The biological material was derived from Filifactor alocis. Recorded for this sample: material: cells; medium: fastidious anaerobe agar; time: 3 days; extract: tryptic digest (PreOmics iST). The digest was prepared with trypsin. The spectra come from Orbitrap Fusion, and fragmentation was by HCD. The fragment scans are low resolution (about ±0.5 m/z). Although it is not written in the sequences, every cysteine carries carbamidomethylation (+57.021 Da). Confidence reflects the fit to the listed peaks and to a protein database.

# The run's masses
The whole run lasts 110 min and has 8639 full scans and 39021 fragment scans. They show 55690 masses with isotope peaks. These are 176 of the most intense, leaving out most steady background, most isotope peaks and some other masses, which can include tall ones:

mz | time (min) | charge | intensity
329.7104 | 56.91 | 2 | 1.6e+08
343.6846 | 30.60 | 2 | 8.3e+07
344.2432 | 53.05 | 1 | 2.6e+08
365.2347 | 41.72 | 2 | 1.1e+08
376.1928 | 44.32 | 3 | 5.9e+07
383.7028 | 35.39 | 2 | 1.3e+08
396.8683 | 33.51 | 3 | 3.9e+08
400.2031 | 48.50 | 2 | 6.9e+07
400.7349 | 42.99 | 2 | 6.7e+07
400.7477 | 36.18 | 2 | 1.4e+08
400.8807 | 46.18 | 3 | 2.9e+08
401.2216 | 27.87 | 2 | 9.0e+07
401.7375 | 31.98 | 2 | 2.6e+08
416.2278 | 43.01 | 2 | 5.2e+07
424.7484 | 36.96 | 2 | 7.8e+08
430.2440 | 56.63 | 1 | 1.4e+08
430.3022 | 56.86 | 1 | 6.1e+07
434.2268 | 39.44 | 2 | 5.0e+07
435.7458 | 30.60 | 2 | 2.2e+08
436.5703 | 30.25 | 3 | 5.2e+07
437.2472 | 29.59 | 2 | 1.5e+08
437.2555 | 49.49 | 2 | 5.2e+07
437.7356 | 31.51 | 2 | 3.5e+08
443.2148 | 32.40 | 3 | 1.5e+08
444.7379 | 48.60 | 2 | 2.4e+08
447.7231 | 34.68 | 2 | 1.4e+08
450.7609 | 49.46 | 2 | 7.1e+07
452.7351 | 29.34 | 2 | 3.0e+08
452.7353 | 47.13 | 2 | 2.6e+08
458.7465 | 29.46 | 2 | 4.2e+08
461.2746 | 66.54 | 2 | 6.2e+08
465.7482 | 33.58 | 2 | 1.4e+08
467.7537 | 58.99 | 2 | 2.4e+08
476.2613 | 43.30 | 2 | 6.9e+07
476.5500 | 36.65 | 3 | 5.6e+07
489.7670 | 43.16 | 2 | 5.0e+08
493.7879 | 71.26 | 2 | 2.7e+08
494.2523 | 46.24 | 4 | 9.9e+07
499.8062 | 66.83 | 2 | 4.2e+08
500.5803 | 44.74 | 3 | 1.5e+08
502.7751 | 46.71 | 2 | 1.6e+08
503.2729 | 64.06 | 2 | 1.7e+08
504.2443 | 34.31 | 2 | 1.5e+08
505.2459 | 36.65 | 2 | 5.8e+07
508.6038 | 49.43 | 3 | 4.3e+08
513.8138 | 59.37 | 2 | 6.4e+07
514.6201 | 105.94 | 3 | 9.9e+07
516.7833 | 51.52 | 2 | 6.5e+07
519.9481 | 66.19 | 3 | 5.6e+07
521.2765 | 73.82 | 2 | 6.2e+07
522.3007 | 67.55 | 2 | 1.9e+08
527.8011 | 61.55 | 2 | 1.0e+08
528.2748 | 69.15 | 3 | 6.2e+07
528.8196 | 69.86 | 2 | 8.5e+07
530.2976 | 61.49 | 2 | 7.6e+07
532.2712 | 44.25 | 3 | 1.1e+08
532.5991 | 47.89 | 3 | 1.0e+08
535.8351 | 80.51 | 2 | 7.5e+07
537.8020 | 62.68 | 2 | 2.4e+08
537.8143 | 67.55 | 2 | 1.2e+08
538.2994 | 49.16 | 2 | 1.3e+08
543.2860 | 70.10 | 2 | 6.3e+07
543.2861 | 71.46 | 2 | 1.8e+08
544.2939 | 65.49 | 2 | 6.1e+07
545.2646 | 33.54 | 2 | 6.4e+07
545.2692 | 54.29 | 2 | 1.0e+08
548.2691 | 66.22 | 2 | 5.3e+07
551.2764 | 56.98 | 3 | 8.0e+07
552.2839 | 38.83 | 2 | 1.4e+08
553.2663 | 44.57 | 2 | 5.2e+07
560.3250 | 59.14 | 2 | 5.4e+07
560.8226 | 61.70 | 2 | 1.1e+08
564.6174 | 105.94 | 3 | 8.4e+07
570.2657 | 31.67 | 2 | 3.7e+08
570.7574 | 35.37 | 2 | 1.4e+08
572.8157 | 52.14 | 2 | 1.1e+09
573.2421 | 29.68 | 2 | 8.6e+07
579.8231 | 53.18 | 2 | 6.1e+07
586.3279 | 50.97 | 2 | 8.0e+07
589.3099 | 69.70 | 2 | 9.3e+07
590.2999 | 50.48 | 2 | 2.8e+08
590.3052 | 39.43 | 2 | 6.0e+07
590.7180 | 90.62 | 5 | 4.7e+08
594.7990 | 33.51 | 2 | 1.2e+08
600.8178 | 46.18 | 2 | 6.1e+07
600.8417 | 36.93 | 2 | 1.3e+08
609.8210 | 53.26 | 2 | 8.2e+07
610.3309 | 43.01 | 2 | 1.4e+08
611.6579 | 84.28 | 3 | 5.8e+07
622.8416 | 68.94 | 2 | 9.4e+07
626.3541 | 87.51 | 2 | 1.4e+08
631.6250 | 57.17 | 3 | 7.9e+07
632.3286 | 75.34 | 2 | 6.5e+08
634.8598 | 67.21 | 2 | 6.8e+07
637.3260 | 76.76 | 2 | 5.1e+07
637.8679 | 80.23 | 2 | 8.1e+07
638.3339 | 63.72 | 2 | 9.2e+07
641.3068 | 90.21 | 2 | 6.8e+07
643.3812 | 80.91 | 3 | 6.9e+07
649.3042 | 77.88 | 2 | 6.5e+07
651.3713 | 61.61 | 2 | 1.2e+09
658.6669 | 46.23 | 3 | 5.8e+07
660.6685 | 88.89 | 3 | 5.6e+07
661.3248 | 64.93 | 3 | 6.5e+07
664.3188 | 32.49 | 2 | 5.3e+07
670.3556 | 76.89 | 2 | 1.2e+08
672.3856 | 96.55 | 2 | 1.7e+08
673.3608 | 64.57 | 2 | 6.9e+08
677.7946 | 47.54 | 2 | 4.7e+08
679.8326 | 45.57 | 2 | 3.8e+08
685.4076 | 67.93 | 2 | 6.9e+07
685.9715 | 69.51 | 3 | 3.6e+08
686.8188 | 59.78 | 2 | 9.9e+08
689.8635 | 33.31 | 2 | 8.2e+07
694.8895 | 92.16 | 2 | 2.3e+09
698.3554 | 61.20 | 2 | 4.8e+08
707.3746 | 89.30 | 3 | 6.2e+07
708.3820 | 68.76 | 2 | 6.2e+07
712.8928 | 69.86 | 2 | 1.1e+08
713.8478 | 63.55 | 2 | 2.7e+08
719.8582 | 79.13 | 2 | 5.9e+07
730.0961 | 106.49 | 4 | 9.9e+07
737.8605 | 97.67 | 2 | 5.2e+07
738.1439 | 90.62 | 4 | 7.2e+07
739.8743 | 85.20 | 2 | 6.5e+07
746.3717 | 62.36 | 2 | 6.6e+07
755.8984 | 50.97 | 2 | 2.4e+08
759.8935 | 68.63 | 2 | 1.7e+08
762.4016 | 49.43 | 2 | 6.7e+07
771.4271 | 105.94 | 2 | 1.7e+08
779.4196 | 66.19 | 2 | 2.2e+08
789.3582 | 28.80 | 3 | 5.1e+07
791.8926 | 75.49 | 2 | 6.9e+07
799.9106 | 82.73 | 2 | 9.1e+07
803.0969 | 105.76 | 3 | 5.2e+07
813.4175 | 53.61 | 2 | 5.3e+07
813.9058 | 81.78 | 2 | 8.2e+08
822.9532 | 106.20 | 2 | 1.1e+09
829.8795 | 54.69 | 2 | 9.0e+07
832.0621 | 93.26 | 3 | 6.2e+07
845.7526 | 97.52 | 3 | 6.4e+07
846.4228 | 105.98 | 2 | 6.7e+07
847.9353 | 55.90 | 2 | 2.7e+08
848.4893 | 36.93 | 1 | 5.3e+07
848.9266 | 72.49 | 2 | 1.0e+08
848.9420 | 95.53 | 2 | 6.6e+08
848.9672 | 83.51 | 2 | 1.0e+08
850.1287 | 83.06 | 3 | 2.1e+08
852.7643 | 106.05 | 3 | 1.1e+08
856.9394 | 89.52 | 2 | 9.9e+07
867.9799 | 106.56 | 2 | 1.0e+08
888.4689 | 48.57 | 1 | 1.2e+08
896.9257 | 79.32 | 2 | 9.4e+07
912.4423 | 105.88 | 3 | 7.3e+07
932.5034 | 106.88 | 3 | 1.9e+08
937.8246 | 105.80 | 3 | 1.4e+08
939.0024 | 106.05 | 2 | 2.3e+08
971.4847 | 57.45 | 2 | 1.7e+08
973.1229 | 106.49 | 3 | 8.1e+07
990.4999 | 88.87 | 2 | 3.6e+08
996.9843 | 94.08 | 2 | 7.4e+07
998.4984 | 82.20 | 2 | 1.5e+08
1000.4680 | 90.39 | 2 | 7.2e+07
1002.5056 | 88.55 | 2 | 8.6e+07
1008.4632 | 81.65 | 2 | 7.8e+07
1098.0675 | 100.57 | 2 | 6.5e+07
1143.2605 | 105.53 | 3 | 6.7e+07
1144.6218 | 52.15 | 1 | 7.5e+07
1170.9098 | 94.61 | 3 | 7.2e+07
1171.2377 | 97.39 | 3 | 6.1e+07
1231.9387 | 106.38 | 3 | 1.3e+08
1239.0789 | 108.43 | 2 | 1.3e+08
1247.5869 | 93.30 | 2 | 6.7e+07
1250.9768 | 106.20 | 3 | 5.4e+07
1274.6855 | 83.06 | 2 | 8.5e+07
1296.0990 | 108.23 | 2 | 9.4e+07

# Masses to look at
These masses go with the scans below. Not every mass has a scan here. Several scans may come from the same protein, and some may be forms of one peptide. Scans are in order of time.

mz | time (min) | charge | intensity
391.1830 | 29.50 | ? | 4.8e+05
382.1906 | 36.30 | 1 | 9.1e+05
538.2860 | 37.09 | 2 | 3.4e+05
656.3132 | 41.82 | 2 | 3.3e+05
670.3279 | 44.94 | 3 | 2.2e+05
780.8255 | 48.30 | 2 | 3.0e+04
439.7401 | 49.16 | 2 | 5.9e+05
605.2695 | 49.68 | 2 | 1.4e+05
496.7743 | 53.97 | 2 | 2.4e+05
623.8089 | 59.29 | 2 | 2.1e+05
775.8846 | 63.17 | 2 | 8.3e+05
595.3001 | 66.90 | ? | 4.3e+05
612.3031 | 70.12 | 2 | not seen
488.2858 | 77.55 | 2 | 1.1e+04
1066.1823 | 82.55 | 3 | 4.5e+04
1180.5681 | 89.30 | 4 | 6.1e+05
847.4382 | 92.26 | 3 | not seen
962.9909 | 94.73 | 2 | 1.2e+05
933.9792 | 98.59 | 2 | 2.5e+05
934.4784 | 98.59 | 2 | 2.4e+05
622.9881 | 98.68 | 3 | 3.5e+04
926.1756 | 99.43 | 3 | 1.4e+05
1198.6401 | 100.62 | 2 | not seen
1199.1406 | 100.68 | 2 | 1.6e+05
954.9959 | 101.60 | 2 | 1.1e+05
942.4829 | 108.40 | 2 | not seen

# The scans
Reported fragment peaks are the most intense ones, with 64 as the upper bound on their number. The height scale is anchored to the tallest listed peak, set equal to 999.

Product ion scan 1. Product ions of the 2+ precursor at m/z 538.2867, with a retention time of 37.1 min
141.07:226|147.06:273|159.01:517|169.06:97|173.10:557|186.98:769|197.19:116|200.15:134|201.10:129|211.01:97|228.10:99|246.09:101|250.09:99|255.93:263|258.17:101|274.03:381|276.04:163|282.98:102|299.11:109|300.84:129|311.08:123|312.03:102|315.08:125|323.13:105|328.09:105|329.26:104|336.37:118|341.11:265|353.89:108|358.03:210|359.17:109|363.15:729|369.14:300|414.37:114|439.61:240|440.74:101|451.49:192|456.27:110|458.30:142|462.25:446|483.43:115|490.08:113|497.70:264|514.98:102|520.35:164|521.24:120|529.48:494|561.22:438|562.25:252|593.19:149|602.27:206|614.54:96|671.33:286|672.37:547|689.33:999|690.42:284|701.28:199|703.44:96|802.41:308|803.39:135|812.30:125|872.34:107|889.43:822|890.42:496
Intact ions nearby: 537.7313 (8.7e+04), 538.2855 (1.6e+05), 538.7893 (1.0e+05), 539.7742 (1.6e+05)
Annotated peaks:
  147.06 y1 +K
  276.04 y2 +E
  363.15 y3 +S
  462.25 y4 +V
  561.22 y5 +V
  689.33 y6 +Q
  802.41 y7 +I
  889.43 y8 +S
  186.98 b2 +GE
  274.03 b3 +S
  671.33 y6-H2O
  169.06 b2-H2O
  369.14 b4-H2O
  159.01 a2
  246.09 a3
  529.48 precursor-H2O^2
  690.42 y6 13C
  803.39 y7 13C
  890.42 y8 13C
What it could be:
1. GESIQVVSEK (0.99)
Source protein: UPF0210 protein HMPREF0389_00397 (HMPREF0389_00397, D6GS41)

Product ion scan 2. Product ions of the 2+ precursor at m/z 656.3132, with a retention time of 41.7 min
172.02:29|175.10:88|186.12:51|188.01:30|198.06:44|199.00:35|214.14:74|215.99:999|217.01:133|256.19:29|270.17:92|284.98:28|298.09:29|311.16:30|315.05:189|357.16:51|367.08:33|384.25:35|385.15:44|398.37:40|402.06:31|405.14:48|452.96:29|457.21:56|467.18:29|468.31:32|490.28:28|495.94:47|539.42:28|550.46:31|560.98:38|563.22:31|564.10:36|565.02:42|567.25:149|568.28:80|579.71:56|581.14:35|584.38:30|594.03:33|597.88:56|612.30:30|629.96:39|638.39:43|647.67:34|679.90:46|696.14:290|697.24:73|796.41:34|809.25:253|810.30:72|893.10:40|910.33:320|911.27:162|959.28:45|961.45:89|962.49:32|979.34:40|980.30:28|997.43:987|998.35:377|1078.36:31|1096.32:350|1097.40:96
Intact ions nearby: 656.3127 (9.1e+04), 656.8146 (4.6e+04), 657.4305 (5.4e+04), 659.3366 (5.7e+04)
Annotated peaks:
  175.10 y1 +R
  567.25 y4 +YND
  696.14 y5 +E
  809.25 y6 +L
  910.33 y7 +T
  997.43 y8 +S
  1096.32 y9 +V
  215.99 b2 +TN
  315.05 b3 +V
  402.06 b4 +S
  979.34 y8-H2O
  1078.36 y9-H2O
  198.06 b2-H2O
  298.09 b3-NH3
  385.15 b4-NH3
  188.01 a2
  697.24 y5 13C
  810.30 y6 13C
  911.27 y7 13C
  998.35 y8 13C
  1097.40 y9 13C
What it could be:
1. TNVSTLEYNDR (0.99)
Source protein: Uncharacterized protein (HMPREF0389_01033, D6GQQ8)

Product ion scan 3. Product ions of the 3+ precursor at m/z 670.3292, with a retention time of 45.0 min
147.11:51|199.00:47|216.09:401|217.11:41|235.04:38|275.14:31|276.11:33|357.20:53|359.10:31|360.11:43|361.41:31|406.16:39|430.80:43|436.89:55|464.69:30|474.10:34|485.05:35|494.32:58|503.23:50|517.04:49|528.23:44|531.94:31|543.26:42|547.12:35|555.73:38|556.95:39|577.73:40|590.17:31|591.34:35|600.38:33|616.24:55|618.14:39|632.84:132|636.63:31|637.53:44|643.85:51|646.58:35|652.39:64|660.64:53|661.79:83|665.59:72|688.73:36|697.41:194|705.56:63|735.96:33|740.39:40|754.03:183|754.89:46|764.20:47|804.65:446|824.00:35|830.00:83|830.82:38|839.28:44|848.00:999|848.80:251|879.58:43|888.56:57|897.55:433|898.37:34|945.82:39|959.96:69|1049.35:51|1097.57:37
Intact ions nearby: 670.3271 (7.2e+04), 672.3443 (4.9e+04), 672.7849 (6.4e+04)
Annotated peaks:
  494.32 y8^2
  632.84 y10^2 +YN
  697.41 y11^2 +E
  754.03 y12^2 +L
  804.65 y13^2 +T
  848.00 y14^2 +S
  897.55 y15^2 +V
  216.09 b2 +TN
  616.24 b6
What it could be:
1. TNVSTLEYNDRNQEIGR (0.99)
Source protein: Uncharacterized protein (HMPREF0389_01033, D6GQQ8)

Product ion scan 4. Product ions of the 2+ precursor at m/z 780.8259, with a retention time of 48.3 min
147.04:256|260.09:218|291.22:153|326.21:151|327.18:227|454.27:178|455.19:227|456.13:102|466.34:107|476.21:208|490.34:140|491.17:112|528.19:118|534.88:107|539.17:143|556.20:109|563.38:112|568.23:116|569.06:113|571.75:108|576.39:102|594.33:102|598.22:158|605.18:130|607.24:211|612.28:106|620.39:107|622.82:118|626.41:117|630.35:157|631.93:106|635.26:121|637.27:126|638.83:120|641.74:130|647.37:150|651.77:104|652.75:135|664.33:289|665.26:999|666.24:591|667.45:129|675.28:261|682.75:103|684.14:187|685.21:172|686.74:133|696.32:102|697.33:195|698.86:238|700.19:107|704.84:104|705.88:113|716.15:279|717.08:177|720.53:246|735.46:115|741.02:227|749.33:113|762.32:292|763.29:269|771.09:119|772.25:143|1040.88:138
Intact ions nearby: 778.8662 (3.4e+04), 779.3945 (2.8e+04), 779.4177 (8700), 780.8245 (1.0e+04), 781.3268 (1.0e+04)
Annotated peaks: nothing assigned
What it could be: no confident match

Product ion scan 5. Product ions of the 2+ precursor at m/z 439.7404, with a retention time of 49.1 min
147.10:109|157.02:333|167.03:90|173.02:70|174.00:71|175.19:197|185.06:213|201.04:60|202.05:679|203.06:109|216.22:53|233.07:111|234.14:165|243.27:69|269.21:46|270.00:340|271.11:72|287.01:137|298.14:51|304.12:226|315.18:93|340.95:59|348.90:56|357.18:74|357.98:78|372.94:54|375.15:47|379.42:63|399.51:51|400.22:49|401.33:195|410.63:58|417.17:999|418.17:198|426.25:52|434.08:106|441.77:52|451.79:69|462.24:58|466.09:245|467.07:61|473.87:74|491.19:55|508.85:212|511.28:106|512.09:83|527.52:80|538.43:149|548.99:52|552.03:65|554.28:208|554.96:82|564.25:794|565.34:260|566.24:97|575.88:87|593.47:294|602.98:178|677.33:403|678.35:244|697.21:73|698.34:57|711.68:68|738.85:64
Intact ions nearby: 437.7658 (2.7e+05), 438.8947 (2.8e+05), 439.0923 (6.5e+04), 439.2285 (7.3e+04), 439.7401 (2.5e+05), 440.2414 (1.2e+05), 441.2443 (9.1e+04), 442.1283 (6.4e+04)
Annotated peaks:
  175.19 y1 +R
  304.12 y2 +E
  417.17 y3 +I
  564.25 y4 +F
  677.33 y5 +L
  202.05 b2 +SN
  315.18 b3 +L
  462.24 b4 +F
  157.02 y1-H2O
  400.22 y3-NH3
  185.06 b2-NH3
  298.14 b3-NH3
  174.00 a2
  287.01 y2-NH3 or a3
  418.17 y3 13C
  565.34 y4 13C
What it could be:
1. SNLFIER (0.99)
Source protein: UPF0210 protein HMPREF0389_00397 (HMPREF0389_00397, D6GS41)

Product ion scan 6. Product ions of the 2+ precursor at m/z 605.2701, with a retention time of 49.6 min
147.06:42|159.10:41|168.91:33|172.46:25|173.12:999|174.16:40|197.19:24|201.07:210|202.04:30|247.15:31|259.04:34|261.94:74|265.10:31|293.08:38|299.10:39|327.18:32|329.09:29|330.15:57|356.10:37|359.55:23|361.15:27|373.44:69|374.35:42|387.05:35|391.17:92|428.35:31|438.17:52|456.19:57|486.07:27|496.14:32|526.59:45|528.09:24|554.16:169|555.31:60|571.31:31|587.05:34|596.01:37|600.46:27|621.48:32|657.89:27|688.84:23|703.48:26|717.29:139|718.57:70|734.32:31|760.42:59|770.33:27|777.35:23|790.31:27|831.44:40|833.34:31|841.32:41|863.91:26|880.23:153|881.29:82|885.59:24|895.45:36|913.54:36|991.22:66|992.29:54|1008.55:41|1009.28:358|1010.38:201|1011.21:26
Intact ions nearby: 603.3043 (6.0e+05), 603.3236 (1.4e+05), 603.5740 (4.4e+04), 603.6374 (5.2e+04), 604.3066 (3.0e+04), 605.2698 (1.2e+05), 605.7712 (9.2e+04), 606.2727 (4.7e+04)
Annotated peaks: nothing assigned
What it could be: no confident match

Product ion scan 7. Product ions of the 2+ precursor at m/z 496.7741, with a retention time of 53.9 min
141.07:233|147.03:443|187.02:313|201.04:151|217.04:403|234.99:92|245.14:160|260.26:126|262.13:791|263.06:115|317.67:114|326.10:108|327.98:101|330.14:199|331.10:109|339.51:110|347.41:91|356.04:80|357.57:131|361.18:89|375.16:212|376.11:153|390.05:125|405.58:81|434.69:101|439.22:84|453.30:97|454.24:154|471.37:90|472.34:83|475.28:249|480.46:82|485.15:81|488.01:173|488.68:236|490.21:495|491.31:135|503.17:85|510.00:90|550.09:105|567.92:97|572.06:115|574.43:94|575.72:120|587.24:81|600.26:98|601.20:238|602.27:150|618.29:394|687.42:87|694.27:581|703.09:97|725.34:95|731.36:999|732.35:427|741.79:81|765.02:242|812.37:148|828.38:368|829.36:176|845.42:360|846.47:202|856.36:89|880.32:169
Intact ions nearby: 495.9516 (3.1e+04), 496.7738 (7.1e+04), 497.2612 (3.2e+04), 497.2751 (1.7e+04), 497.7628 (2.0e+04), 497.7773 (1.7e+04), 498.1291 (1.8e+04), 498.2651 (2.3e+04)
Annotated peaks:
  147.03 y1 +K
  260.26 y2 +I
  361.18 y3 +T
  490.21 y4 +E
  618.29 y5 +Q
  731.36 y6 +I
  845.42 y7 +N
  262.13 b2 +FN
  375.16 b3 +I
  503.17 b4 +Q
  600.26 y5-H2O
  245.14 b2-NH3
  485.15 b4-H2O
  828.38 b7-H2O or y7-NH3
  488.01 precursor-H2O^2
  491.31 y4 13C
  732.35 y6 13C
What it could be:
1. FNIQETIK (0.99)
Source protein: UPF0210 protein HMPREF0389_00397 (HMPREF0389_00397, D6GS41)

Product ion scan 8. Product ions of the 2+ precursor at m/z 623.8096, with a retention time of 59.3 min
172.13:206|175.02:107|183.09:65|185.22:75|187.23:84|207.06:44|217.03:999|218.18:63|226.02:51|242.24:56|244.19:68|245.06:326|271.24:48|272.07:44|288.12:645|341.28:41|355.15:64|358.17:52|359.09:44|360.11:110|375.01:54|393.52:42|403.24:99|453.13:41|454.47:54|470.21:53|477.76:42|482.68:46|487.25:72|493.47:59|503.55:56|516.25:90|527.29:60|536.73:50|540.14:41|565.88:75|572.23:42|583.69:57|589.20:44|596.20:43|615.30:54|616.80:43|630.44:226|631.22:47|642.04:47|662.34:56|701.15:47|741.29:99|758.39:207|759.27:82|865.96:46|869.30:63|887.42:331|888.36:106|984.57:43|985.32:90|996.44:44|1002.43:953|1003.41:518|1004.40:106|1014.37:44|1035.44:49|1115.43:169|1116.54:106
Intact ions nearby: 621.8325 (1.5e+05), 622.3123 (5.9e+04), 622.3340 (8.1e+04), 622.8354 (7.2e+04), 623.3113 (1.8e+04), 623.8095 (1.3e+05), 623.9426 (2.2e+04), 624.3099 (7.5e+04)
Annotated peaks:
  175.02 y1 +R
  288.12 y2 +I
  403.24 y3 +D
  516.25 y4 +L
  630.44 y5 +N
  758.39 y6 +Q
  887.42 y7 +E
  1002.43 y8 +D
  1115.43 y9 +L
  245.06 b2 +ML
  360.11 b3 +D
  741.29 y6-NH3
  869.30 y7-H2O
  985.32 y8-NH3
  217.03 a2
  589.20 a5
  759.27 y6 13C
  888.36 y7 13C
  1003.41 y8 13C
  1116.54 y9 13C
What it could be:
1. MLDEQNLDIR (0.99)
Source protein: UPF0210 protein HMPREF0389_00397 (HMPREF0389_00397, D6GS41)

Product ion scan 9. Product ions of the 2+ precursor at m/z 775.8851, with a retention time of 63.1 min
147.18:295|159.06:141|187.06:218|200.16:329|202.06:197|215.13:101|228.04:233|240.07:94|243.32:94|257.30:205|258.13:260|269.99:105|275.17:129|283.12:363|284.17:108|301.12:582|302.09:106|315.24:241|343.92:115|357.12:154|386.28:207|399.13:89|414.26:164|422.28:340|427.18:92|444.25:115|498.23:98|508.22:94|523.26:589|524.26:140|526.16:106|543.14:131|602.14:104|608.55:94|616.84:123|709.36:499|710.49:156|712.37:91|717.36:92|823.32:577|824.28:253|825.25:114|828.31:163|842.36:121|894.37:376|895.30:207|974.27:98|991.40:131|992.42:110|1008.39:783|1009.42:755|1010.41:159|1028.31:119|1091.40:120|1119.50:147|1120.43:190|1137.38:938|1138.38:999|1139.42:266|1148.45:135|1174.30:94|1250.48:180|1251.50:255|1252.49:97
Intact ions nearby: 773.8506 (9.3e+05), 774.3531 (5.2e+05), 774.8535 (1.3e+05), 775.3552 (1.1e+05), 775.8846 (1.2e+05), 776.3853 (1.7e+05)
Annotated peaks:
  147.18 y1 +K
  275.17 y2 +Q
  422.28 y3 +F
  523.26 y4 +T
  709.36 y5 +W
  823.32 y6 +N
  894.37 y7 +A
  1008.39 y8 +N
  1137.38 y9 +E
  1250.48 y10 +L
  187.06 b2 +VS
  301.12 b3 +N
  414.26 b4 +L
  543.14 b5 +E
  842.36 b8 +NAN
  1028.31 b9 +W
  258.13 y2-NH3
  991.40 y8-NH3
  1119.50 y9-H2O
  1120.43 y9-NH3
  283.12 b3-H2O
  526.16 b5-NH3
  386.28 a4
  524.26 y4 13C
  710.49 y5 13C
  824.28 y6 13C
  895.30 y7 13C
What it could be:
1. VSNLENANWTFQK (0.99)
Source protein: Uncharacterized protein (HMPREF0389_01033, D6GQQ8)

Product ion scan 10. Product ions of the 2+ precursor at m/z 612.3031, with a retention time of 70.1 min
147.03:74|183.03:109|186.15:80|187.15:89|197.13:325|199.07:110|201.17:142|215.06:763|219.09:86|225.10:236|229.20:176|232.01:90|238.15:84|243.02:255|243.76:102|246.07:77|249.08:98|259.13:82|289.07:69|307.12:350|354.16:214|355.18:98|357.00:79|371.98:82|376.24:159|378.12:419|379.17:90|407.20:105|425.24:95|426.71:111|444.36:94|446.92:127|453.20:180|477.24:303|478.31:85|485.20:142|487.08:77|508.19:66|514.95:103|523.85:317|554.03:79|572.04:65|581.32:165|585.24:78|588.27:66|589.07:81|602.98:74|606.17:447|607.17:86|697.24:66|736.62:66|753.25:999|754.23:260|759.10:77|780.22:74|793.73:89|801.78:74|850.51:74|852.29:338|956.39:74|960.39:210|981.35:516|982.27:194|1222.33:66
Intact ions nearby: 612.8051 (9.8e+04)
Annotated peaks:
  147.03 y1 +K
  307.12 y2 +C
  378.12 y3 +A
  477.24 y4 +V
  606.17 y5 +E
  753.25 y6 +F
  852.29 y7 +V
  426.71 y7^2
  981.35 y8 +E
  243.02 b2 +EL
  371.98 b3 +E
  289.07 y2-H2O
  588.27 y5-H2O
  589.07 y5-NH3
  225.10 b2-H2O
  354.16 b3-H2O
  453.20 b4-H2O
  215.06 a2
  379.17 y3 13C
  478.31 y4 13C
  607.17 y5 13C
  754.23 y6 13C
  982.27 y8 13C
What it could be:
1. ELEVFEVACK (0.99)
Source protein: Uncharacterized protein (HMPREF0389_01033, D6GQQ8)

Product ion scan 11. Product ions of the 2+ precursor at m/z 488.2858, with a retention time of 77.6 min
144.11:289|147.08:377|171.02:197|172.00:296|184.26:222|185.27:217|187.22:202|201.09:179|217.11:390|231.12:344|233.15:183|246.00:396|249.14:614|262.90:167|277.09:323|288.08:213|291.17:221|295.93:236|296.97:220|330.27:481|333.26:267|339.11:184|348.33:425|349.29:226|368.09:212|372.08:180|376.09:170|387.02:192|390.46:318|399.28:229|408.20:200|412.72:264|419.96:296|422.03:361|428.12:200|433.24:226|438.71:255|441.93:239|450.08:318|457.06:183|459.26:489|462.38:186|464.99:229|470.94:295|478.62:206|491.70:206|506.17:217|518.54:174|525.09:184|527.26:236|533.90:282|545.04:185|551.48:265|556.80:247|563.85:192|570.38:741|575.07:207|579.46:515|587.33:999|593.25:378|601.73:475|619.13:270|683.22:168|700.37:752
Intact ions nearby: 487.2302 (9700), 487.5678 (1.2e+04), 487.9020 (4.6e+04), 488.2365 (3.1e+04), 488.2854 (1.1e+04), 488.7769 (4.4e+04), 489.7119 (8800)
Annotated peaks: nothing assigned
What it could be: no confident match

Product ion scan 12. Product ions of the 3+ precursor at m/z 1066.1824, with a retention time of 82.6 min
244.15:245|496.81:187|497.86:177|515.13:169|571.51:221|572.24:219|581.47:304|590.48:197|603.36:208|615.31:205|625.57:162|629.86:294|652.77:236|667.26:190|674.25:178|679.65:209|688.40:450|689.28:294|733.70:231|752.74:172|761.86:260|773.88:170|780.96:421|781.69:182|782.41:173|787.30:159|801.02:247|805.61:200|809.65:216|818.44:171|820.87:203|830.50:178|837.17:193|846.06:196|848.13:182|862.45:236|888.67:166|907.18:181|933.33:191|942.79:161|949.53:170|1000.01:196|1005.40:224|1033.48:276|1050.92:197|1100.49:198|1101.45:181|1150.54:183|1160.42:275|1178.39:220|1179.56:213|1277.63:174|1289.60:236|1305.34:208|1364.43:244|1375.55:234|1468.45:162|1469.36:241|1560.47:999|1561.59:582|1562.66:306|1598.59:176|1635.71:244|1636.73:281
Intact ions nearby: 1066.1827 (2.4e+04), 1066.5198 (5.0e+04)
Annotated peaks:
  1033.48 y10
  1364.43 y13 +SED
  1560.47 y15 +PV
  780.96 y15^2
  837.17 y16^2 +I
  933.33 b10
  1160.42 b13 +GGL
  652.77 b15^2 +SG
  1375.55 b16 +A
  688.40 b16^2
  761.86 b17^2 +F
  1635.71 b18 +I
  818.44 b18^2
  752.74 b17-H2O^2
  1561.59 y15 13C
  1636.73 b18 13C
What it could be:
1. KGGTMASSNVGGLSGAFIPVSEDEGMIAAAENK with an M+1 precursor (0.90)
Source protein: UPF0210 protein HMPREF0389_00397 (HMPREF0389_00397, D6GS41)

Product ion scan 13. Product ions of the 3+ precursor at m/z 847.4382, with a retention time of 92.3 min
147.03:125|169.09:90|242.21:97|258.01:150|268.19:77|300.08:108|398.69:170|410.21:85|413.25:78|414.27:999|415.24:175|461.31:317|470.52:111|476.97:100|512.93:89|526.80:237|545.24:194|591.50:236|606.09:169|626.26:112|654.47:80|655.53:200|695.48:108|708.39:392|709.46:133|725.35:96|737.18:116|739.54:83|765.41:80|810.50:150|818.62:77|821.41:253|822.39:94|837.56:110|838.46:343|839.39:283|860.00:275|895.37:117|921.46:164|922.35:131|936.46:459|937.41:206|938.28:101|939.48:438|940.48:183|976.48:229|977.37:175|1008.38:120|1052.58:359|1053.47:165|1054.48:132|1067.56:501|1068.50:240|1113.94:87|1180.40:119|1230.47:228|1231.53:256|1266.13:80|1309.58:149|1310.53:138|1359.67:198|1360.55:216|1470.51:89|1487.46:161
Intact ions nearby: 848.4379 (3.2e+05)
Annotated peaks: nothing assigned
What it could be: no peptide assigned

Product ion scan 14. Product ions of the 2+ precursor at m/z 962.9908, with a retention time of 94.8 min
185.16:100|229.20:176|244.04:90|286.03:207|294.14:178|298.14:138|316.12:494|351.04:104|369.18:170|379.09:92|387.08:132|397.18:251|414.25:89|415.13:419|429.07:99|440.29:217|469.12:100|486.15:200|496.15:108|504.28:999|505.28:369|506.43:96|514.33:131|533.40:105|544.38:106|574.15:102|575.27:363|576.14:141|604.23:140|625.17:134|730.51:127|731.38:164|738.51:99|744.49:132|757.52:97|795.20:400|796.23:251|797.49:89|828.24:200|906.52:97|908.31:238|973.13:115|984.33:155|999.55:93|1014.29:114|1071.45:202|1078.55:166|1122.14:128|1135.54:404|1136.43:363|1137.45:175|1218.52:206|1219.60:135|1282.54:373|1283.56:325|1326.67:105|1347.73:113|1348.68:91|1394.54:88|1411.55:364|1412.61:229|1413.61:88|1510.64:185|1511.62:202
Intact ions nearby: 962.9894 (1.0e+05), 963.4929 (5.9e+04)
Annotated peaks:
  294.14 y2 +M(ox)K
  504.28 y4 +PI
  575.27 y5 +A
  738.51 y6 +Y
  795.20 y7 +G
  908.31 y8 +L
  1078.55 y10 +GL
  1135.54 y11 +G
  1282.54 y12 +F
  1411.55 y13 +E
  1510.64 y14 +V
  316.12 b3 +EGE
  415.13 b4 +V
  514.33 b5 +V
  1394.54 y13-NH3
  298.14 b3-H2O
  397.18 b4-H2O
  496.15 b5-H2O
  625.17 b6-H2O
  999.55 b10-H2O
  387.08 a4
  486.15 a5 or y4-H2O
  505.28 y4 13C
  576.14 y5 13C
  796.23 y7 13C
  1136.43 y11 13C
  1283.56 y12 13C
  1412.61 y13 13C
  1511.62 y14 13C
What it could be:
1. EGEVVEFGGLLGYAPIM(ox)K (0.99)
Source protein: UPF0210 protein HMPREF0389_00397 (HMPREF0389_00397, D6GS41)

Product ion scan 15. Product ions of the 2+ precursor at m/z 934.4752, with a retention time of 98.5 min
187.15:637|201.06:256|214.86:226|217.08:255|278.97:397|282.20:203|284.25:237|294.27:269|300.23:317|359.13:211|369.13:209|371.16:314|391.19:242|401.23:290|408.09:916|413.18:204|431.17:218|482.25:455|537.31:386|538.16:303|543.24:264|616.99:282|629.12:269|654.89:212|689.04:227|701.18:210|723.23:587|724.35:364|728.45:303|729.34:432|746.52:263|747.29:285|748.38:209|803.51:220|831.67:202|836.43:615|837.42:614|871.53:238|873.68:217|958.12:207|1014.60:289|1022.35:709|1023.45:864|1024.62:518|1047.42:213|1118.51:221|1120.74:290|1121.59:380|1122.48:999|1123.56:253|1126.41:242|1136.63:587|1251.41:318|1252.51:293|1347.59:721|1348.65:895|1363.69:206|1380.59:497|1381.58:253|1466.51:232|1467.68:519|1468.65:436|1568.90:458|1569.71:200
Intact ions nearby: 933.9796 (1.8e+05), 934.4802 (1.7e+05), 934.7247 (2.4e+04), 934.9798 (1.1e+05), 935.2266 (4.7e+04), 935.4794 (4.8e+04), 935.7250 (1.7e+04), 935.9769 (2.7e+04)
Annotated peaks:
  294.27 y2 +FK
  1023.45 y8
  1122.48 y9 +V
  1251.41 y10 +E
  1380.59 y11 +E
  1467.68 y12 +S
  1568.90 y13 +T
  187.15 b2 +VS
  300.23 b3 +L
  401.23 b4 +T
  746.52 b7 +SEE
  1363.69 y11-NH3
  282.20 b3-H2O
  728.45 b7-H2O
  1024.62 y8 13C
  1123.56 y9 13C
  1252.51 y10 13C
  1381.58 y11 13C
  1468.65 y12 13C
  1569.71 y13 13C
What it could be:
1. VSLTSEEVSVIWN(deam)EFK (0.60)
2. another sequence or form (0.40)
Source protein: Uncharacterized protein (HMPREF0389_01033, D6GQQ8), if the peptide is right

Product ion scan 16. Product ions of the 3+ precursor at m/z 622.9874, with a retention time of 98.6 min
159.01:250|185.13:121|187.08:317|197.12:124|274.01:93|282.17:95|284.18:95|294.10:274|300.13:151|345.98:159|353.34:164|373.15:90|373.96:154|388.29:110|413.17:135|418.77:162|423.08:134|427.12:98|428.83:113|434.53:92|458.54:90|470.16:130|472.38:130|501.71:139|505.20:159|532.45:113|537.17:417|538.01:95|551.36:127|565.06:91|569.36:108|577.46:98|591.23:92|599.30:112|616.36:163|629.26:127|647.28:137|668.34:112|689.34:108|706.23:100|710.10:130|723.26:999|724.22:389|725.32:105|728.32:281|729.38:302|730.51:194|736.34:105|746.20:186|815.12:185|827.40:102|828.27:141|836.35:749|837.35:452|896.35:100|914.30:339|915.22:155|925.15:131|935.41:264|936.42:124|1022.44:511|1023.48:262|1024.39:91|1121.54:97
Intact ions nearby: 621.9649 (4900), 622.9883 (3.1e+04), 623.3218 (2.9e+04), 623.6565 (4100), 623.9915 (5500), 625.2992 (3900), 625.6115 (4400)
Annotated peaks:
  294.10 y2 +FK
  537.17 y4 +NE
  723.26 y5 +W
  836.35 y6 +I
  418.77 y6^2
  935.41 y7 +V
  1022.44 y8 +S
  1121.54 y9 +V
  187.08 b2 +VS
  300.13 b3 +L
  746.20 b7
  706.23 y5-NH3
  470.16 b5-H2O
  728.32 b7-H2O
  373.15 a4
  423.08 y3 or b8^2
  159.01 immonium W
  538.01 y4 13C
  724.22 y5 13C
  837.35 y6 13C
  936.42 y7 13C
  1023.48 y8 13C
What it could be:
1. VSLTSEEVSVIWNEFK (0.99)
Source protein: Uncharacterized protein (HMPREF0389_01033, D6GQQ8)

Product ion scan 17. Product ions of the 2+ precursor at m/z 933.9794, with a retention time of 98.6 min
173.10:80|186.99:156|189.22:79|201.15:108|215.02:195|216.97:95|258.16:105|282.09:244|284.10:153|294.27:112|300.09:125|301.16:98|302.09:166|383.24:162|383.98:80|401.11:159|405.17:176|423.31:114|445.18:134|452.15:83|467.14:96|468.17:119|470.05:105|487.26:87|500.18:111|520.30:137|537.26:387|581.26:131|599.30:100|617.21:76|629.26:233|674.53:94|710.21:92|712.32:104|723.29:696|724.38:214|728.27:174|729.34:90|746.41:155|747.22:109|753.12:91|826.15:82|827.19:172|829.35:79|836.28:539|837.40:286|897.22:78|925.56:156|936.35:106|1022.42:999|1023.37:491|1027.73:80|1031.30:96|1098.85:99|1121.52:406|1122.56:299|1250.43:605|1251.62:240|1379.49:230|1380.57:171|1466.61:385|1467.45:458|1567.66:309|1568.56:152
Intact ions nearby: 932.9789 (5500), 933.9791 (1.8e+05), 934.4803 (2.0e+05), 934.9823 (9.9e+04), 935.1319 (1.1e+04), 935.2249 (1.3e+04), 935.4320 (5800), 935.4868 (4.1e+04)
Same neutral mass as scan 16, in a different charge state and at about the same time. Recurring here: that scan's b2, b3, y4, y5, y6, y8 and y9.
Annotated peaks:
  537.26 y4
  723.29 y5 +W
  836.28 y6 +I
  1022.42 y8 +SV
  1121.52 y9 +V
  1250.43 y10 +E
  1379.49 y11 +E
  1466.61 y12 +S
  1567.66 y13 +T
  186.99 b2 +VS
  300.09 b3 +L
  401.11 b4 +T
  617.21 b6 +SE
  1031.30 b10
  405.17 y3-H2O
  282.09 b3-H2O
  383.24 b4-H2O
  599.30 b6-H2O
  728.27 b7-H2O
  724.38 y5 13C
  729.34 b7-H2O 13C
  837.40 y6 13C
  1023.37 y8 13C
  1122.56 y9 13C
  1251.62 y10 13C
  1380.57 y11 13C
  1568.56 y13 13C
What it could be:
1. VSLTSEEVSVIWNEFK (0.99)
Source protein: Uncharacterized protein (HMPREF0389_01033, D6GQQ8)

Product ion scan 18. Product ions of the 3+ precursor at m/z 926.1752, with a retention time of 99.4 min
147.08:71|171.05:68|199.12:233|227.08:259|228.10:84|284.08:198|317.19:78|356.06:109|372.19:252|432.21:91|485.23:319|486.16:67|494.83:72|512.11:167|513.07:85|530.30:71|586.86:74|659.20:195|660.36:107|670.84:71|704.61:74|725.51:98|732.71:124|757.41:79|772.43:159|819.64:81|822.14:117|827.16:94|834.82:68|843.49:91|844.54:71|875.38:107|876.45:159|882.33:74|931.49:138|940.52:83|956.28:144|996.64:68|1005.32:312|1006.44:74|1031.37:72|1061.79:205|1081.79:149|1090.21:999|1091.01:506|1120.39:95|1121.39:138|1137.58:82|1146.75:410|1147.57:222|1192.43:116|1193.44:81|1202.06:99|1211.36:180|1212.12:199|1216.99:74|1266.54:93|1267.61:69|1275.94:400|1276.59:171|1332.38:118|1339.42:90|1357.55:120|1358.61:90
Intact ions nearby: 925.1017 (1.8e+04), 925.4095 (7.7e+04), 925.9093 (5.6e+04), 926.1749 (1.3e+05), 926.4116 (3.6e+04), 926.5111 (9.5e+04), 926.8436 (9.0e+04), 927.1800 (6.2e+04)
Annotated peaks:
  147.08 y1 +K
  317.19 y3 +AV
  432.21 y4 +D
  659.20 y6 +LN
  772.43 y7 +L
  843.49 y8 +A
  956.28 y9 +L
  1357.55 y14
  827.16 y17^2 +GTH
  876.45 y18^2 +V
  940.52 y19^2 +Q
  1005.32 y20^2 +E
  1061.79 y21^2 +L
  1090.21 y22^2 +G
  1146.75 y23^2 +I
  1211.36 y24^2 +E
  1275.94 y25^2 +E
  1332.38 y26^2 +L
  227.08 b2 +IL
  356.06 b3 +E
  485.23 b4 +E
  875.38 b17^2
  931.49 y19-H2O^2
  1137.58 y23-H2O^2
  1202.06 y24-H2O^2
  199.12 a2
  1266.54 b25^2 or y25-H2O^2
  486.16 b4 13C
  660.36 y6 13C
  1358.61 y14 13C
What it could be:
1. ILEEIGLEQVGTHGTTAALALLNDAVK (0.99)
Source protein: UPF0210 protein HMPREF0389_00397 (HMPREF0389_00397, D6GS41)

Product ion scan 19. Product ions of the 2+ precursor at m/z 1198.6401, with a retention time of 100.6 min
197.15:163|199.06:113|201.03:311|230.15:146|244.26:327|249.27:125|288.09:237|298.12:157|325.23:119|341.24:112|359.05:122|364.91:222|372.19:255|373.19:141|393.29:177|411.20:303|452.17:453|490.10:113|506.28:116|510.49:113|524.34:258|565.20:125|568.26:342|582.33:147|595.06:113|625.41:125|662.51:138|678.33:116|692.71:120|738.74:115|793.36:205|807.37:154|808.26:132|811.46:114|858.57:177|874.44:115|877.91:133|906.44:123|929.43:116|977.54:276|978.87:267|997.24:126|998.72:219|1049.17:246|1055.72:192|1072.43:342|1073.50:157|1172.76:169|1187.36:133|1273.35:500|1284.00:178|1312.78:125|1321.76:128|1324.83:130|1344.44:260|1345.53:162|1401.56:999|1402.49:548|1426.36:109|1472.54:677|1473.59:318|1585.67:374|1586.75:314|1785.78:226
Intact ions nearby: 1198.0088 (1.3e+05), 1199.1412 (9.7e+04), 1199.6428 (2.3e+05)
Annotated peaks:
  452.17 y4
  929.43 y8
  1273.35 y11 +TNE
  1344.44 y12 +A
  1401.56 y13 +G
  1472.54 y14 +A
  1585.67 y15 +I
  1785.78 y17 +SL
  1049.17 y20^2 +TPI
  201.03 b2 +IS
  811.46 b8
  793.36 b8-H2O
  906.44 b9-H2O
  977.54 b10-H2O
  1345.53 y12 13C
  1402.49 y13 13C
  1473.59 y14 13C
  1586.75 y15 13C
What it could be:
1. ISVTPISLIAGATNETNYVSFAK (0.99)
Source protein: UPF0210 protein HMPREF0389_00397 (HMPREF0389_00397, D6GS41)

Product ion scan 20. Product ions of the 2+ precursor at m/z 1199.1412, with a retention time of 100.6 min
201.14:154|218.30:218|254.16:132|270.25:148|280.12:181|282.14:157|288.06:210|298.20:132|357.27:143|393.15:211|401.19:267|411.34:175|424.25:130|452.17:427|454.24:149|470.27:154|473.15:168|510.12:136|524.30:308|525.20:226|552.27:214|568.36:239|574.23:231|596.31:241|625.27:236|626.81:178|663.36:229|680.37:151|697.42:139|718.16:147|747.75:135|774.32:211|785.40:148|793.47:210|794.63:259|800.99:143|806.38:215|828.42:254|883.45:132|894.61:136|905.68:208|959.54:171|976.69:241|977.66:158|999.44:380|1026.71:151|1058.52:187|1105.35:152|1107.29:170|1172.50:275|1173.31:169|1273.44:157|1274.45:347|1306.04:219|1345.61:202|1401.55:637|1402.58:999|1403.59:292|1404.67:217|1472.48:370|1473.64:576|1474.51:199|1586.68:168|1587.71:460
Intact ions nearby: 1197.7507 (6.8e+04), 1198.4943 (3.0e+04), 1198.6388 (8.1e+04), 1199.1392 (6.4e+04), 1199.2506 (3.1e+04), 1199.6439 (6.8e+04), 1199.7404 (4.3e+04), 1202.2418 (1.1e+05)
Annotated peaks:
  452.17 y4
  828.42 y7 +NYV
  1058.52 y9 +ET
  1172.50 y10 +N
  1273.44 y11 +T
  1401.55 y13 +GA
  1472.48 y14 +A
  201.14 b2 +IS
  401.19 b4 +VT
  282.14 b3-H2O
  680.37 b7-H2O
  793.47 b8-H2O
  470.27 a5
  1173.31 y10 13C
What it could be:
1. ISVTPISLIAGATNETNYVSFAK with an M+1 precursor (0.65)
2. ISVTPISLIAGATN(deam)ETNYVSFAK (0.35)
Source protein: UPF0210 protein HMPREF0389_00397 (HMPREF0389_00397, D6GS41)

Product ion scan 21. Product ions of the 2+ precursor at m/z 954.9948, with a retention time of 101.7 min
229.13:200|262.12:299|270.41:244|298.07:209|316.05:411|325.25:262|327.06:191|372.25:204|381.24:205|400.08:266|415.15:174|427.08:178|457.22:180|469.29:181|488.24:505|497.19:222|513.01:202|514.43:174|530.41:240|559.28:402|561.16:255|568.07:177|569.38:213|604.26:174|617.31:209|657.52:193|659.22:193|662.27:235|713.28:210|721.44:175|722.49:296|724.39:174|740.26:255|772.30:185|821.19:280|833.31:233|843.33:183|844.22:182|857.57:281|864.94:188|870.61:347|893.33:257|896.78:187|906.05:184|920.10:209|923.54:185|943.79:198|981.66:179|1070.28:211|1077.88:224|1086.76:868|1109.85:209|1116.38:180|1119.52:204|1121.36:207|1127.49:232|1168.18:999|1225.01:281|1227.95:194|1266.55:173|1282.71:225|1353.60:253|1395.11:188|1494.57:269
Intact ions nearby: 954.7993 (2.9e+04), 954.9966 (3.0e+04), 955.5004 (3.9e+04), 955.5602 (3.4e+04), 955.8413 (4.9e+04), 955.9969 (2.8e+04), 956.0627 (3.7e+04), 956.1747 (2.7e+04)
Against scan 14, the neutral mass is about 15.99 Da lighter. Recurring here: scan 14's b3 and b4. Moved by the same mass: that scan's y4 to 488.24, y5 to 559.28, y6 to 722.49, y11 to 1119.52, y12 to 1266.55.
Annotated peaks:
  488.24 y4
  559.28 y5 +A
  722.49 y6 +Y
  1119.52 y11
  1266.55 y12 +F
  316.05 b3 +EGE
  415.15 b4 +V
  298.07 b3-H2O
  772.30 b7-H2O
What it could be:
1. EGEVVEFGGLLGYAPIMK (0.90)
Source protein: UPF0210 protein HMPREF0389_00397 (HMPREF0389_00397, D6GS41)

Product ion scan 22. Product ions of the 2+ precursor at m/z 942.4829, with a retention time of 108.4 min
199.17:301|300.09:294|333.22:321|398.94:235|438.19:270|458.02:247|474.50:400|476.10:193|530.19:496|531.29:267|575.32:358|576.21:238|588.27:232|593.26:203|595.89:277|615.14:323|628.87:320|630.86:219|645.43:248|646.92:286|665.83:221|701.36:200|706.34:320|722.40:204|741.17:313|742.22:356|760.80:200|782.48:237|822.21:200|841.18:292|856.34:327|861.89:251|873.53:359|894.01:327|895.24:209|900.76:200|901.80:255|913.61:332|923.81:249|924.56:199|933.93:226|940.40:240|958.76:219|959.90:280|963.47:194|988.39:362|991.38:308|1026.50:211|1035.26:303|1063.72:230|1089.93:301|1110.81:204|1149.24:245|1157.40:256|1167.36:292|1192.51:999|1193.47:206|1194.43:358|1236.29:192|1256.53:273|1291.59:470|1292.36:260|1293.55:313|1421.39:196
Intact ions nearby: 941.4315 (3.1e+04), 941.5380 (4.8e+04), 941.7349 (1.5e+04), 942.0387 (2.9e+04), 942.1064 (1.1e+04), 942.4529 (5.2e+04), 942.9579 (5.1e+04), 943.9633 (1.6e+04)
Annotated peaks: nothing assigned
What it could be: unknown

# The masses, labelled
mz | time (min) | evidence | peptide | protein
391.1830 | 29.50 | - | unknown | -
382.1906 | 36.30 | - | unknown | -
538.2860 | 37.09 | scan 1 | GESIQVVSEK | UPF0210 protein HMPREF0389_00397 (D6GS41)
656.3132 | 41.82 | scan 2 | TNVSTLEYNDR | Uncharacterized protein (D6GQQ8)
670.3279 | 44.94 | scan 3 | TNVSTLEYNDRNQEIGR | Uncharacterized protein (D6GQQ8)
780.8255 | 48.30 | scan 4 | unknown | -
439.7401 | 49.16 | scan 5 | SNLFIER | UPF0210 protein HMPREF0389_00397 (D6GS41)
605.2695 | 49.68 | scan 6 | unknown | -
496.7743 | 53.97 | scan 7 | FNIQETIK | UPF0210 protein HMPREF0389_00397 (D6GS41)
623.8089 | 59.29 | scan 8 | MLDEQNLDIR | UPF0210 protein HMPREF0389_00397 (D6GS41)
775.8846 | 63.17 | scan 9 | VSNLENANWTFQK | Uncharacterized protein (D6GQQ8)
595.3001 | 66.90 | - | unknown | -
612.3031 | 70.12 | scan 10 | ELEVFEVACK | Uncharacterized protein (D6GQQ8)
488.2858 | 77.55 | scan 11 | unknown | -
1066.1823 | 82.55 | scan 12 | KGGTMASSNVGGLSGAFIPVSEDEGMIAAAENK with an M+1 precursor | UPF0210 protein HMPREF0389_00397 (D6GS41)
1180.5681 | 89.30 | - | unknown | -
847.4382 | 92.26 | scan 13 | unknown | -
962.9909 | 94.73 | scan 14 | EGEVVEFGGLLGYAPIM(ox)K | UPF0210 protein HMPREF0389_00397 (D6GS41)
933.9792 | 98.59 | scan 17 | VSLTSEEVSVIWNEFK | Uncharacterized protein (D6GQQ8)
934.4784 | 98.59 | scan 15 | VSLTSEEVSVIWN(deam)EFK (uncertain) | Uncharacterized protein (D6GQQ8), if the peptide is right
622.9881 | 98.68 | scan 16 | VSLTSEEVSVIWNEFK | Uncharacterized protein (D6GQQ8)
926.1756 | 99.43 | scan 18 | ILEEIGLEQVGTHGTTAALALLNDAVK | UPF0210 protein HMPREF0389_00397 (D6GS41)
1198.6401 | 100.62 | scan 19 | ISVTPISLIAGATNETNYVSFAK | UPF0210 protein HMPREF0389_00397 (D6GS41)
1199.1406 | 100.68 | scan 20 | ISVTPISLIAGATNETNYVSFAK with an M+1 precursor (uncertain) | UPF0210 protein HMPREF0389_00397 (D6GS41)
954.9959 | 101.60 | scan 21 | EGEVVEFGGLLGYAPIMK | UPF0210 protein HMPREF0389_00397 (D6GS41)
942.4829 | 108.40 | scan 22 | unknown | -

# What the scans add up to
- Scans 1, 5, 7, 8, 12, 14, 18, 19, 20 and 21: 8 peptides of UPF0210 protein HMPREF0389_00397 (HMPREF0389_00397, D6GS41). These scans cover residues 4-21, 75-97, 232-241, 288-347, 409-426 and 432-438 of its 451 residues.
- Scans 2, 3, 9, 10, 16 and 17: 5 peptides of Uncharacterized protein (HMPREF0389_01033, D6GQQ8). These scans cover residues 6-15, 32-44, 71-86 and 92-108 of its 156 residues. Scan 15 may belong here too.